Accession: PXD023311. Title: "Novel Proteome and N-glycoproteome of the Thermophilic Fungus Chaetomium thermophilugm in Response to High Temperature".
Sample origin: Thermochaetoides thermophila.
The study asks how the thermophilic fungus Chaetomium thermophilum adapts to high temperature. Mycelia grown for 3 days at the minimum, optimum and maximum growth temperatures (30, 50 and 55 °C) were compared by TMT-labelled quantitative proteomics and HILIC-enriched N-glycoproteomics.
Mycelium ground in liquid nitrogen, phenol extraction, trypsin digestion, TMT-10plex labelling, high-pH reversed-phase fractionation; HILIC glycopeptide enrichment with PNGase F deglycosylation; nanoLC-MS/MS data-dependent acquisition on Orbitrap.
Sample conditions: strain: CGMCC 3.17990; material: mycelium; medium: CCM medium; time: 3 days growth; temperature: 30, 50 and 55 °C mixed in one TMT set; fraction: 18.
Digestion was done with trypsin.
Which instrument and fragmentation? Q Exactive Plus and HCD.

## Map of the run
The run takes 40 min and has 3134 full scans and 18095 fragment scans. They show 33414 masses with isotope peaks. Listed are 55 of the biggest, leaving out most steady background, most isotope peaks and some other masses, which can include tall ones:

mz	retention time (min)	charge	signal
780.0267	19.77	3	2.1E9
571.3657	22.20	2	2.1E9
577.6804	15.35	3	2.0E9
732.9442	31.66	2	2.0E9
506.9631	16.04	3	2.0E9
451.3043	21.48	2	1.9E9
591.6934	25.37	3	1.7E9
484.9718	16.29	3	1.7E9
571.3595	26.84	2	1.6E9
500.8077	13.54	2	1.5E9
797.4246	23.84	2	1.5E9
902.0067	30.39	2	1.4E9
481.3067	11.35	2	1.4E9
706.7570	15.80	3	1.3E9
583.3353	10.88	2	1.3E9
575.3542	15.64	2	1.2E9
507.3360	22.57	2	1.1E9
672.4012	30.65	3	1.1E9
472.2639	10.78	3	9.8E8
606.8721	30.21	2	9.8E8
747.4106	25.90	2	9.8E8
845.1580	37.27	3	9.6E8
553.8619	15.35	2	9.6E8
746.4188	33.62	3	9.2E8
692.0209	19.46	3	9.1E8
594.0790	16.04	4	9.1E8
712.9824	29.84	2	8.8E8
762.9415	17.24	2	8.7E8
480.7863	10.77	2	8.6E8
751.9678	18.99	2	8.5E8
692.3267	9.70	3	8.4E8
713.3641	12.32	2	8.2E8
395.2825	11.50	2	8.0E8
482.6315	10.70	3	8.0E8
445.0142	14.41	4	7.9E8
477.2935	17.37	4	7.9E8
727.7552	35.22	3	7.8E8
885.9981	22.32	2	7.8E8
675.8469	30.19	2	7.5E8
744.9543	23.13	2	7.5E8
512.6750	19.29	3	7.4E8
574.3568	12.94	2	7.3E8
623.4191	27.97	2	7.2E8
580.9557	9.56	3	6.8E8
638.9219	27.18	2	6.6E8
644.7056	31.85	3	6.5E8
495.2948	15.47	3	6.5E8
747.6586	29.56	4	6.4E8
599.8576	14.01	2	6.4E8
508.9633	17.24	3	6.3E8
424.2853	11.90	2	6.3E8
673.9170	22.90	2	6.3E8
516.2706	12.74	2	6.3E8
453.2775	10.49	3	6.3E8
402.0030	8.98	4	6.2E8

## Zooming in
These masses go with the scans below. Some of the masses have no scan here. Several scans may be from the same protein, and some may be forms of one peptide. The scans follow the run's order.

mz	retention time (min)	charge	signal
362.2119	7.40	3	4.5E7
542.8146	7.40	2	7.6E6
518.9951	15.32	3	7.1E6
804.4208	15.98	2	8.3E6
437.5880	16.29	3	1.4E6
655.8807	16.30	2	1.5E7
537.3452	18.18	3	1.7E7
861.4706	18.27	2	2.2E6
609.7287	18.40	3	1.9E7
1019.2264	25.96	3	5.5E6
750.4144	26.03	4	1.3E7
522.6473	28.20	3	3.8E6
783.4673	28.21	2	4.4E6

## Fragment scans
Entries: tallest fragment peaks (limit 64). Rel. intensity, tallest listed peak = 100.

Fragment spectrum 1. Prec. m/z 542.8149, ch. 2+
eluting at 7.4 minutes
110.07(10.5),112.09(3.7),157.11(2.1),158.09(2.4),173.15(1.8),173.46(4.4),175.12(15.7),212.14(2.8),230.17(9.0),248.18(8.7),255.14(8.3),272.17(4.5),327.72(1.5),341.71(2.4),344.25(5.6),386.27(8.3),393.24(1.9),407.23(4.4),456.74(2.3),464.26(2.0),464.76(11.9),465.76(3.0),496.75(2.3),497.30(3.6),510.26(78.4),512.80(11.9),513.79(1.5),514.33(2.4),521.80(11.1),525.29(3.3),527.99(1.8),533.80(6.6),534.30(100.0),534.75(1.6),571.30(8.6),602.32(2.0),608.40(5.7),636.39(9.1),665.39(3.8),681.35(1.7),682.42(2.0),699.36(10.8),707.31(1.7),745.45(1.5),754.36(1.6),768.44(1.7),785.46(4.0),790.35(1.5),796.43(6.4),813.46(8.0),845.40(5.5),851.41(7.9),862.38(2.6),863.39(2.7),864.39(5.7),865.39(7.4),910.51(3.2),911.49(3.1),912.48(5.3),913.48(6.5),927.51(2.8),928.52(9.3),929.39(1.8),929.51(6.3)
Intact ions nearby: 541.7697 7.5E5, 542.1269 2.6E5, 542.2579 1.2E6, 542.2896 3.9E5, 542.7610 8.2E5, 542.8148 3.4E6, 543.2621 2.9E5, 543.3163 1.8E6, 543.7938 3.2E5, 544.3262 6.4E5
Assignment: [+229.1629]-RQPAMPR (confidence 95%)
Source protein: 60S ribosomal protein l21-like protein (CTHT_0011760, G0S0Z3, Chaetomium thermophilum)
Peak labels:
ion	m/z
y1	175.12
y2	272.17
y5	571.30
y6	699.36
b1	386.27
b2	514.33
b4	682.42
b4^2+	341.71
b5	813.46
b5^2+	407.23
b6	910.51
y1-H2O	157.11
y1-NH3	158.09
y2-NH3	255.14
b2-NH3	497.30
b4-NH3	665.39
b5-NH3	796.43
a5	785.46
precursor-NH3^2+	534.30
R-NH3 immonium	112.09
tag ion	230.17

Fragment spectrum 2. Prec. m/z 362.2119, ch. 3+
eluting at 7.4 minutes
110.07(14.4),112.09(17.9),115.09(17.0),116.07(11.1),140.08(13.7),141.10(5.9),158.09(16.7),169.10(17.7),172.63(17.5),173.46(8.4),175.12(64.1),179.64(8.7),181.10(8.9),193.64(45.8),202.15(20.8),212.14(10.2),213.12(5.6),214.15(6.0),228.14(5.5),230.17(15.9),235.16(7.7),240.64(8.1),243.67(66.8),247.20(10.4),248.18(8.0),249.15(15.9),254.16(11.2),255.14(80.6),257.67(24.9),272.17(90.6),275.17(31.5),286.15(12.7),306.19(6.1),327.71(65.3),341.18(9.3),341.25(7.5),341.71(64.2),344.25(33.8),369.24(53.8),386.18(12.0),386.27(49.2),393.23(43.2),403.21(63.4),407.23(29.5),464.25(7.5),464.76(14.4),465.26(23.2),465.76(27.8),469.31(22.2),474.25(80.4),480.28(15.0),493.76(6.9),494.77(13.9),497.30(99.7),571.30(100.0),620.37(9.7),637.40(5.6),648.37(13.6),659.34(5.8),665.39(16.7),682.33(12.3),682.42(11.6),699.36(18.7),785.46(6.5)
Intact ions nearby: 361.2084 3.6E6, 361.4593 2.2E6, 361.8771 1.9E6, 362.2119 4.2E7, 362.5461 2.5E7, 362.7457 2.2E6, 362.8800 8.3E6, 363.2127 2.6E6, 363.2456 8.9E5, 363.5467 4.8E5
The same neutral mass as scan 1, at another charge and at about the same time. The peaks in common include that scan's b1, b4, b4^2+, b5^2+, y1, y2, y5 and y6.
Assignment: [+229.1629]-RQPAMPR (confidence 99%)
Source protein: 60S ribosomal protein l21-like protein (CTHT_0011760, G0S0Z3, Chaetomium thermophilum)
Peak labels:
ion	m/z
y1	175.12
y2	272.17
y3	403.21
y4	474.25
y5	571.30
y5^2+	286.15
y6	699.36
b1	386.27
b1^2+	193.64
b2^2+	257.67
b3^2+	306.19
b4	682.42
b4^2+	341.71
b5^2+	407.23
y1-NH3	158.09
y2-H2O	254.16
y2-NH3	255.14
y3-NH3	386.18
y6-NH3	682.33
b2-NH3	497.30
b2-NH3^2+	249.15
b4-NH3	665.39
internal PA-CO	141.10
internal PA	169.10
R-NH3 immonium	112.09
tag ion	230.17

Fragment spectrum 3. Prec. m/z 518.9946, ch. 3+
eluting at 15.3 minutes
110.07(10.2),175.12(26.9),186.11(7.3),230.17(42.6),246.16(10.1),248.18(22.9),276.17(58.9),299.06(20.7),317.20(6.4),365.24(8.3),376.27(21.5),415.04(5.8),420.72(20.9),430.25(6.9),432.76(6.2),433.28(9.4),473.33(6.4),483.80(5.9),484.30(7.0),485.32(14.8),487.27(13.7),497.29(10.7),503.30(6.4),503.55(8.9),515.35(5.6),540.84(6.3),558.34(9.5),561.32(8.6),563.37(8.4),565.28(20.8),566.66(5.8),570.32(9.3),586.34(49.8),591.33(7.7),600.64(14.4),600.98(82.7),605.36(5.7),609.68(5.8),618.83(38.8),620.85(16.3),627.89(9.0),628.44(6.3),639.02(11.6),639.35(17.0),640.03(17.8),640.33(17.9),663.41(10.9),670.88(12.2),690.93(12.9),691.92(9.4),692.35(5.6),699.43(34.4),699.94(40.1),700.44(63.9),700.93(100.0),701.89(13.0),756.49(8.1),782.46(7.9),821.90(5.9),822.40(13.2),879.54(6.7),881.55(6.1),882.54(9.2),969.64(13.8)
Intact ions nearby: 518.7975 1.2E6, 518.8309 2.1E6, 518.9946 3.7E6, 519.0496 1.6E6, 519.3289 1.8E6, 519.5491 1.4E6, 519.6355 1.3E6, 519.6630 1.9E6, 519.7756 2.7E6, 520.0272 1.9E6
Assignment: [+229.1629]-AEGVPVQLK[+229.1629]R (confidence 99%)
Source protein: 60S ribosomal protein l21-like protein (CTHT_0011760, G0S0Z3, Chaetomium thermophilum)
Peak labels:
ion	m/z
y1	175.12
y6	969.64
y6^2+	485.32
y8^2+	563.37
y9^2+	627.89
b2	430.25
b3	487.27
b4	586.34
b6	782.46
b9^2+	690.93
y2-NH3	515.35
y4-NH3	756.49
a4	558.34
tag ion	230.17

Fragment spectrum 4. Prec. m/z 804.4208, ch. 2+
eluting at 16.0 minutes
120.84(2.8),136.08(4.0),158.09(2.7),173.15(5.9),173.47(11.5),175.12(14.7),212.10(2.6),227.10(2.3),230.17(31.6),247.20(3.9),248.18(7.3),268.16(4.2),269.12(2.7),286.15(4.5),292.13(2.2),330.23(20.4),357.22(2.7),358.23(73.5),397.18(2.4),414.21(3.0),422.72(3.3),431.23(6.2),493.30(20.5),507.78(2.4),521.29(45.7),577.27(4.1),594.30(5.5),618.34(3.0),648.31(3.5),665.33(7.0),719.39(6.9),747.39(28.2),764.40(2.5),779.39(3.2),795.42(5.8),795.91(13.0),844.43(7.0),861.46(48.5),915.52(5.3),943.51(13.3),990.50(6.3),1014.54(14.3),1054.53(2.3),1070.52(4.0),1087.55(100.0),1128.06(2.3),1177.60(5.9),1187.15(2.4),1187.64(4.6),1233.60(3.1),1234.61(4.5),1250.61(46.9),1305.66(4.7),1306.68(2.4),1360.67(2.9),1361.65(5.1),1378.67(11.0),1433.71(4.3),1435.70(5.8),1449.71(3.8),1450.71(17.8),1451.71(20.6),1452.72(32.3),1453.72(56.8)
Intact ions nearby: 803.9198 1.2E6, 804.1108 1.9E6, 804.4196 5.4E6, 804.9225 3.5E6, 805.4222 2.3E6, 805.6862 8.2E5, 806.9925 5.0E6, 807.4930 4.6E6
Assignment: [+229.1629]-QYPEPVAYGAQR (confidence 99%)
Source protein: Integral membrane protein (CTHT_0053270, G0SDW8, Chaetomium thermophilum)
Peak labels:
ion	m/z
y1	175.12
y4	431.23
y5	594.30
y6	665.33
y7	764.40
y8	861.46
y9	990.50
y10	1087.55
y11	1250.61
b1	358.23
b2	521.29
b3	618.34
b4	747.39
b6	943.51
b7	1014.54
b8	1177.60
b10	1305.66
b11	1433.71
y1-NH3	158.09
y2-NH3	286.15
y4-NH3	414.21
y5-NH3	577.27
y6-NH3	648.31
y8-NH3^2+	422.72
y10-NH3	1070.52
a1	330.23
a2	493.30
a4	719.39
precursor-H2O^2+	795.42
precursor-NH3^2+	795.91
internal PE	227.10
internal PVA	268.16
internal AYG	292.13
Y immonium	136.08
tag ion	230.17

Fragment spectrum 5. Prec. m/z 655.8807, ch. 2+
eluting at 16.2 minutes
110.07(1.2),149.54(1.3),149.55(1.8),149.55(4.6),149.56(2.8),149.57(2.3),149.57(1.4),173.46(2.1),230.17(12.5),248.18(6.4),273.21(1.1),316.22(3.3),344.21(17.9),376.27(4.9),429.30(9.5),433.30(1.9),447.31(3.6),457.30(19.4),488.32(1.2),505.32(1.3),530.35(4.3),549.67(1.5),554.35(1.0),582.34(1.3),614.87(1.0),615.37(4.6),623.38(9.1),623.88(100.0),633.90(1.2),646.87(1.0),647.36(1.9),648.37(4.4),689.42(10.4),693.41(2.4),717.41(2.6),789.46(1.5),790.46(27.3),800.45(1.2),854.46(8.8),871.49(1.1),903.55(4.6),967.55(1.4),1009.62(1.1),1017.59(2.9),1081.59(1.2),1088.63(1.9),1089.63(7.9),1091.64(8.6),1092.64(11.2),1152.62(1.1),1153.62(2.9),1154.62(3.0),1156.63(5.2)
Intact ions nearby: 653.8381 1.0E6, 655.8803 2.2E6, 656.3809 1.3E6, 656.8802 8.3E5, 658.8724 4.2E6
Assignment: [+229.1629]-NLPYM[+15.9949]AK[+229.1629] (confidence 99%)
Source protein: Mitogen-activated protein kinase (CTHT_0063880, G0SEI6, Chaetomium thermophilum)
Peak labels:
ion	m/z
y1	376.27
y2	447.31
y5	854.46
y6	967.55
b1	344.21
b2	457.30
b3	554.35
b4	717.41
y3-CH4SO	530.35
y4-CH4SO	693.41
y5-CH4SO	790.46
y6-CH4SO	903.55
b5-CH4SO	800.45
b6-CH4SO	871.49
a1	316.22
a2	429.30
a4	689.42
precursor-CH4SO^2+	623.88
precursor-H2O^2+	646.87
precursor-NH3^2+	647.36
tag ion	230.17

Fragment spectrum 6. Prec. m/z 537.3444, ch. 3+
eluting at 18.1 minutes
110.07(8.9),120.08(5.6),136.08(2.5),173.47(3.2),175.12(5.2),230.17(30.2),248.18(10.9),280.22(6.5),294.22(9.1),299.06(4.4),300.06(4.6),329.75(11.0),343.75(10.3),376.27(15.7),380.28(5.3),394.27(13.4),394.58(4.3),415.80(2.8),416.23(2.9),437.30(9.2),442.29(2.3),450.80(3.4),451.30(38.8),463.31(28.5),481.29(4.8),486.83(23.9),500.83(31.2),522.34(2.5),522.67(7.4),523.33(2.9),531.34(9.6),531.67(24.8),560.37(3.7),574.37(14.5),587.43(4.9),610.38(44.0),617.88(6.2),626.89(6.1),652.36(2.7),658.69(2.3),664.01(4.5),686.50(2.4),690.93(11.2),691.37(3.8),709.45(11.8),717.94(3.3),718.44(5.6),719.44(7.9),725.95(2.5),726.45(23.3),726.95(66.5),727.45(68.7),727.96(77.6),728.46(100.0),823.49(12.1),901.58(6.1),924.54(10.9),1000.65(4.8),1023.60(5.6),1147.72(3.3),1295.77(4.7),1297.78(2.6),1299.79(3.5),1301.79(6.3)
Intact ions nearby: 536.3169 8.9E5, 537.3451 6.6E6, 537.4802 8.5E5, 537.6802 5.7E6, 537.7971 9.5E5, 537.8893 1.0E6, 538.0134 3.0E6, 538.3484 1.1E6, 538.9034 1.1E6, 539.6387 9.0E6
Assignment: [+229.1629]-K[+229.1629]VTNVFSK[+229.1629] (confidence 99%)
Source protein: Mitogen-activated protein kinase (CTHT_0063880, G0SEI6, Chaetomium thermophilum)
Peak labels:
ion	m/z
y1	376.27
y2	463.31
y3	610.38
y4	709.45
y5	823.49
y6	924.54
y7	1023.60
b1	587.43
b1^2+	294.22
b2	686.50
b2^2+	343.75
b3^2+	394.27
b4	901.58
b4^2+	451.30
b5	1000.65
b5^2+	500.83
b6	1147.72
b6^2+	574.37
b7^2+	617.88
b4-H2O^2+	442.29
precursor-H2O^3+	531.34
precursor-NH3^3+	531.67
F immonium	120.08
tag ion	230.17

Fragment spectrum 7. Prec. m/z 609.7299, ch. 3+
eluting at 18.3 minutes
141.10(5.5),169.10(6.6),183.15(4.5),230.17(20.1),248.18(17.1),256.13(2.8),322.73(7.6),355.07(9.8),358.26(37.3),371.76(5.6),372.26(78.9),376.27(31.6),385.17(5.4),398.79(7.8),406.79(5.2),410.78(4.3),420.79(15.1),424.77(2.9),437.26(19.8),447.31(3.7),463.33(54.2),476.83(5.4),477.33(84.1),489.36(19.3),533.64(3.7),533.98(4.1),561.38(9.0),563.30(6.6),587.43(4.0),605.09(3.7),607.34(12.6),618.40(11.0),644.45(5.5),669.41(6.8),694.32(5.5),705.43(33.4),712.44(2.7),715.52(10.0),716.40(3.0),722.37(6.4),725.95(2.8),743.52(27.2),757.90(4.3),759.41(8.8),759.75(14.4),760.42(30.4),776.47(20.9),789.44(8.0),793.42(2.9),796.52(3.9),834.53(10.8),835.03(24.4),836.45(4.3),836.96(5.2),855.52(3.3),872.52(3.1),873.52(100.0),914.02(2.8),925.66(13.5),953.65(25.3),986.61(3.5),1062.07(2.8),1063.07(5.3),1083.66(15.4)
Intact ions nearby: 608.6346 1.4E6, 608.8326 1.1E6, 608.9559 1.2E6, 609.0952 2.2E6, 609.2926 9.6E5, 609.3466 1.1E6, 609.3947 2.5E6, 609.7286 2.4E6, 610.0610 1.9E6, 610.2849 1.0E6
Assignment: [+229.1629]-K[+229.1629]GVPIPASEIK[+229.1629] with an M+1 precursor (confidence 99%)
Source protein: Uncharacterized protein (CTHT_0046820, G0S9R2, Chaetomium thermophilum)
Peak labels:
ion	m/z
y1	376.27
y2	489.36
y3	618.40
y4	705.43
y5	776.47
y6	873.52
y6^2+	437.26
y7	986.61
y8	1083.66
b1	587.43
b2	644.45
b2^2+	322.73
b3	743.52
b3^2+	372.26
b4^2+	420.79
b5	953.65
b5^2+	477.33
b7^2+	561.38
b9^2+	669.41
b10^2+	725.95
y1-H2O	358.26
y6-H2O	855.52
a3	715.52
a5	925.66
internal PA-CO	141.10
internal PA	169.10
internal PAS	256.13
internal PASE	385.17
tag ion	230.17

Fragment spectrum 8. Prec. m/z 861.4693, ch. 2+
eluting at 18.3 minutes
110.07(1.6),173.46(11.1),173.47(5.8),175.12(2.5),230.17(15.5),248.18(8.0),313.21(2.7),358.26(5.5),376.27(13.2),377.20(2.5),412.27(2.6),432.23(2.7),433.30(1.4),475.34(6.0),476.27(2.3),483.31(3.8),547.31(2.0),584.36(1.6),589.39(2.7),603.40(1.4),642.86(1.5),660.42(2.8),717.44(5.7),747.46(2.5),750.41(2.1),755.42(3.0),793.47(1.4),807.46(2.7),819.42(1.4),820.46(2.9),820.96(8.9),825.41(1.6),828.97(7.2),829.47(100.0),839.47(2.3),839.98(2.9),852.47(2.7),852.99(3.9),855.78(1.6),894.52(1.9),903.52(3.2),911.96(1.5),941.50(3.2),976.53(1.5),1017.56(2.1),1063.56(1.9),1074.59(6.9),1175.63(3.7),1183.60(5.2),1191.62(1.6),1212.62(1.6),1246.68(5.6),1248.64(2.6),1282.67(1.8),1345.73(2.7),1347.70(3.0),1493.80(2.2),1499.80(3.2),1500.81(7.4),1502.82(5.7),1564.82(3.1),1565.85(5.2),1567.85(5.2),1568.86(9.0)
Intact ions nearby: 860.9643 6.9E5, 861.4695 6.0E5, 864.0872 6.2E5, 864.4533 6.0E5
Assignment: [+229.1629]-M[+15.9949]VATGNWGGQVK[+229.1629] (confidence 99%)
Source protein: Pre-mRNA processing factor 4 (PRP4)-like domain-containing protein (CTHT_0054790, G0SBU2, Chaetomium thermophilum)
Peak labels:
ion	m/z
y1	376.27
y2	475.34
y3	603.40
y4	660.42
y5	717.44
y6	903.52
y7	1017.56
y8	1074.59
y9	1175.63
y10	1246.68
y11	1345.73
b1	377.20
b2	476.27
b3	547.31
b6	819.42
y1-H2O	358.26
b2-CH4SO	412.27
b3-CH4SO	483.31
b4-CH4SO	584.36
b6-CH4SO	755.42
b7-CH4SO	941.50
b10-CH4SO	1183.60
b11-CH4SO	1282.67
precursor-CH4SO^2+	829.47
precursor-H2O^2+	852.47
tag ion	230.17

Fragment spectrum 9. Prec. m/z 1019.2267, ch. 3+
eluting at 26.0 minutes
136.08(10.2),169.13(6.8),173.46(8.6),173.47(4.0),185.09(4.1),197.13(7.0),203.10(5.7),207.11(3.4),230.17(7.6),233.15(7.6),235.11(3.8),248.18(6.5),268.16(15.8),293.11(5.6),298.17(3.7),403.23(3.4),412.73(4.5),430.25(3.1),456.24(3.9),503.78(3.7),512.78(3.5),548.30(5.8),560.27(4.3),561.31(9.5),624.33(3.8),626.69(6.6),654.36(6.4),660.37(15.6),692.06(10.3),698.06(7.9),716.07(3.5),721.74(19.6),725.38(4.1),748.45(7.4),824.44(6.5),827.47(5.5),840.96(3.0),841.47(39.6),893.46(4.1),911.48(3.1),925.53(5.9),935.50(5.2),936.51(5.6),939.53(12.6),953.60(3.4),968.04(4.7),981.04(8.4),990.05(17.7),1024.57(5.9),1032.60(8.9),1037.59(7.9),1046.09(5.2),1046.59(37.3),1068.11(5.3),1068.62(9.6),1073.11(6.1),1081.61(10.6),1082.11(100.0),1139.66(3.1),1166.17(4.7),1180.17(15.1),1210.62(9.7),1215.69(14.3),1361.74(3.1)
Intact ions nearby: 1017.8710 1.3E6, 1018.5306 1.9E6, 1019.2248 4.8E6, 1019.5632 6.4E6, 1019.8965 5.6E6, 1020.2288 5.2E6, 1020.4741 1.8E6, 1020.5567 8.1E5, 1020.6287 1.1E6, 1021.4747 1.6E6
Assignment: [+229.1629]-EAH[+57.0215]TVSIADNK[+229.1629]PVTLAPVAYETTI (confidence 90%)
Source protein: 60S ribosomal protein l21-like protein (CTHT_0011760, G0S0Z3, Chaetomium thermophilum)
Peak labels:
ion	m/z
y2	233.15
y8	893.46
y16^2+	981.04
y18^2+	1073.11
b2	430.25
b3	624.33
b4	725.38
b5	824.44
b5^2+	412.73
b6	911.48
b6^2+	456.24
b7	1024.57
b7^2+	512.78
b8^2+	548.30
b9	1210.62
b11^2+	841.47
b13^2+	939.53
b14^2+	990.05
b15^2+	1046.59
b16^2+	1082.11
b18^2+	1180.17
b19^2+	1215.69
b21^2+	1361.74
b7-H2O^2+	503.78
b15-H2O^2+	1037.59
internal PV-CO	169.13
internal TT-H2O	185.09
internal PV	197.13
internal TT	203.10
internal AY-CO	207.11
internal AY	235.11
internal APV	268.16
internal YE	293.11
internal PVT	298.17
internal PVAYE	560.27
Y immonium	136.08
tag ion	230.17

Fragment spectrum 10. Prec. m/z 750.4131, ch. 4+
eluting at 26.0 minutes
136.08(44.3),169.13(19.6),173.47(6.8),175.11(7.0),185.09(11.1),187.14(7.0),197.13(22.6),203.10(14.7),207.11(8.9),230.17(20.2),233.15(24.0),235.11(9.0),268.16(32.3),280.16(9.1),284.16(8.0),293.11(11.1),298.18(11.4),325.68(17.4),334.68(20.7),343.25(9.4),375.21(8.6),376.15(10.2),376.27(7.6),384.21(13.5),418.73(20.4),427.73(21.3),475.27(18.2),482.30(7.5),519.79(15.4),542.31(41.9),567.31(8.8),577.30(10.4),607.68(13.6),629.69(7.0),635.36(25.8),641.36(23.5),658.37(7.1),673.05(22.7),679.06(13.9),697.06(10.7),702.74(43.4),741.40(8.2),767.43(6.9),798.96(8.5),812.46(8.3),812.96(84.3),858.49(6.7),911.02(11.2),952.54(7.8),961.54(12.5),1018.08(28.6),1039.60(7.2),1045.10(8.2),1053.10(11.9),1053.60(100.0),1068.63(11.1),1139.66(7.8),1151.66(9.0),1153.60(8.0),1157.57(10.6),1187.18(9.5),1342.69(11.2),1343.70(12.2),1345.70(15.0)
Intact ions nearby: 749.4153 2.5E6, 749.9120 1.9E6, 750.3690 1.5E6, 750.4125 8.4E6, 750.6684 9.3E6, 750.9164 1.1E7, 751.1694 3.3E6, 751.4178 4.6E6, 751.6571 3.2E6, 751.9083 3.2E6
Relative to scan 9, the neutral mass is about 57.03 Da lighter. Shared peaks include that scan's y2. Moved by the same mass, divided by the ion's charge: scan 9's b3 to 567.31, b5 to 767.43, b5^2+ to 384.21, b6^2+ to 427.73, b8^2+ to 519.79.
Assignment: [+229.1629]-EAHTVSIADNK[+229.1629]PVTLAPVAYETTI (confidence 99%)
Source protein: 60S ribosomal protein l21-like protein (CTHT_0011760, G0S0Z3, Chaetomium thermophilum)
Peak labels:
ion	m/z
y2	233.15
b3	567.31
b3^2+	284.16
b4^2+	334.68
b5	767.43
b5^2+	384.21
b6^2+	427.73
b8^2+	519.79
b9	1153.60
b9^2+	577.30
b11^2+	812.96
b11^3+	542.31
b13^2+	911.02
b13^3+	607.68
b14^2+	961.54
b14^3+	641.36
b15^2+	1018.08
b15^3+	679.06
b16^2+	1053.60
b16^3+	702.74
b18^2+	1151.66
b19^2+	1187.18
b4-H2O^2+	325.68
b5-H2O^2+	375.21
b6-H2O^2+	418.73
b7-H2O^2+	475.27
b14-H2O^2+	952.54
b16-NH3^2+	1045.10
internal PV-CO	169.13
internal TT-CO	175.11
internal TT-H2O	185.09
internal PV	197.13
internal TT	203.10
internal AY-CO	207.11
internal AY	235.11
internal APV	268.16
internal PVT-H2O	280.16
internal YE	293.11
internal PVT	298.18
internal PVTLA	482.30
internal ADNK[+229.1629]	658.37
Y immonium	136.08
tag ion	230.17

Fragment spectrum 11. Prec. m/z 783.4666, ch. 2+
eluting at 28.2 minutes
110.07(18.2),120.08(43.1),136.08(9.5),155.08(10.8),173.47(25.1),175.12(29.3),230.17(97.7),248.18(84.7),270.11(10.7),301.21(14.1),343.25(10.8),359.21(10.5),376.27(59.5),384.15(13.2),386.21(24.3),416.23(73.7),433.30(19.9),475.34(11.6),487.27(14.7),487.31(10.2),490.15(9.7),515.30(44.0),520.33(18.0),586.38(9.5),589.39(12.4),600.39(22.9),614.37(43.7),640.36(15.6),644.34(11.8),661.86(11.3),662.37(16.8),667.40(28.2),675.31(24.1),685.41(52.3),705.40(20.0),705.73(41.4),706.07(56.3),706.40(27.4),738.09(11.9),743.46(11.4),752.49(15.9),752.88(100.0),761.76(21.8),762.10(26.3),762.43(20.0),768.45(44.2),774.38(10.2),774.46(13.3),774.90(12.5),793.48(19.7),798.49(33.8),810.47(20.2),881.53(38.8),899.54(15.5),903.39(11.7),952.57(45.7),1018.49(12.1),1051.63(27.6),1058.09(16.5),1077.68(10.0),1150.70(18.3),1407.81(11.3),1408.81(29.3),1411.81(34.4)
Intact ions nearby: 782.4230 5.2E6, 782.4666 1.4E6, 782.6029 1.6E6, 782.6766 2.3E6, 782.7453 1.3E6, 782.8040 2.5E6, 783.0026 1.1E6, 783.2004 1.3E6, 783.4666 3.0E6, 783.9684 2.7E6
Assignment: [+229.1629]-ADVVALTFSGK[+229.1629] (confidence 99%)
Source protein: Carboxy-cis,cis-muconate cyclase-like protein (CTHT_0043430, G0S8U3, Chaetomium thermophilum)
Peak labels:
ion	m/z
y1	376.27
y2	433.30
y3	520.33
y4	667.40
y5	768.45
y6	881.53
y7	952.57
y8	1051.63
y9	1150.70
b1	301.21
b2	416.23
b3	515.30
b4	614.37
b5	685.41
b6	798.49
b7	899.54
a3	487.31
precursor-H2O^2+	774.46
F immonium	120.08
tag ion	230.17

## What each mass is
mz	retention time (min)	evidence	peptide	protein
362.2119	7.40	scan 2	[+229.1629]-RQPAMPR	60S ribosomal protein l21-like protein (G0S0Z3)
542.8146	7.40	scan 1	[+229.1629]-RQPAMPR	60S ribosomal protein l21-like protein (G0S0Z3)
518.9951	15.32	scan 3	[+229.1629]-AEGVPVQLK[+229.1629]R	60S ribosomal protein l21-like protein (G0S0Z3)
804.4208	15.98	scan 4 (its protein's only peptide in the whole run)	[+229.1629]-QYPEPVAYGAQR	Integral membrane protein (G0SDW8) (rests on one peptide)
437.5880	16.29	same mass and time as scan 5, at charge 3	[+229.1629]-NLPYM[+15.9949]AK[+229.1629]	Mitogen-activated protein kinase (G0SEI6)
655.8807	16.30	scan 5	[+229.1629]-NLPYM[+15.9949]AK[+229.1629]	Mitogen-activated protein kinase (G0SEI6)
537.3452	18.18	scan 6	[+229.1629]-K[+229.1629]VTNVFSK[+229.1629]	Mitogen-activated protein kinase (G0SEI6)
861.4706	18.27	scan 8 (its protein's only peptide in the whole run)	[+229.1629]-M[+15.9949]VATGNWGGQVK[+229.1629]	Pre-mRNA processing factor 4 (PRP4)-like domain-containing protein (G0SBU2) (rests on one peptide)
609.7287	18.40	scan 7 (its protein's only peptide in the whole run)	[+229.1629]-K[+229.1629]GVPIPASEIK[+229.1629] with an M+1 precursor	Uncharacterized protein (G0S9R2) (rests on one peptide)
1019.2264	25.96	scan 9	[+229.1629]-EAH[+57.0215]TVSIADNK[+229.1629]PVTLAPVAYETTI	60S ribosomal protein l21-like protein (G0S0Z3)
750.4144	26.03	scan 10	[+229.1629]-EAHTVSIADNK[+229.1629]PVTLAPVAYETTI	60S ribosomal protein l21-like protein (G0S0Z3)
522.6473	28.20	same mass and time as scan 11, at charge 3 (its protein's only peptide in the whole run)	[+229.1629]-ADVVALTFSGK[+229.1629]	Carboxy-cis,cis-muconate cyclase-like protein (G0S8U3) (rests on one peptide)
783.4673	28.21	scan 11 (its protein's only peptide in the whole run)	[+229.1629]-ADVVALTFSGK[+229.1629]	Carboxy-cis,cis-muconate cyclase-like protein (G0S8U3) (rests on one peptide)

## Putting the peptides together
- Scans 1, 2, 3, 9 and 10: 3 peptides of 60S ribosomal protein l21-like protein (CTHT_0011760, G0S0Z3, Chaetomium thermophilum). These scans cover residues 121-160 of its 160 residues.
- Scans 5 and 6: 2 peptides of Mitogen-activated protein kinase (CTHT_0063880, G0SEI6, Chaetomium thermophilum). These scans cover residues 53-60 and 267-273 of its 411 residues.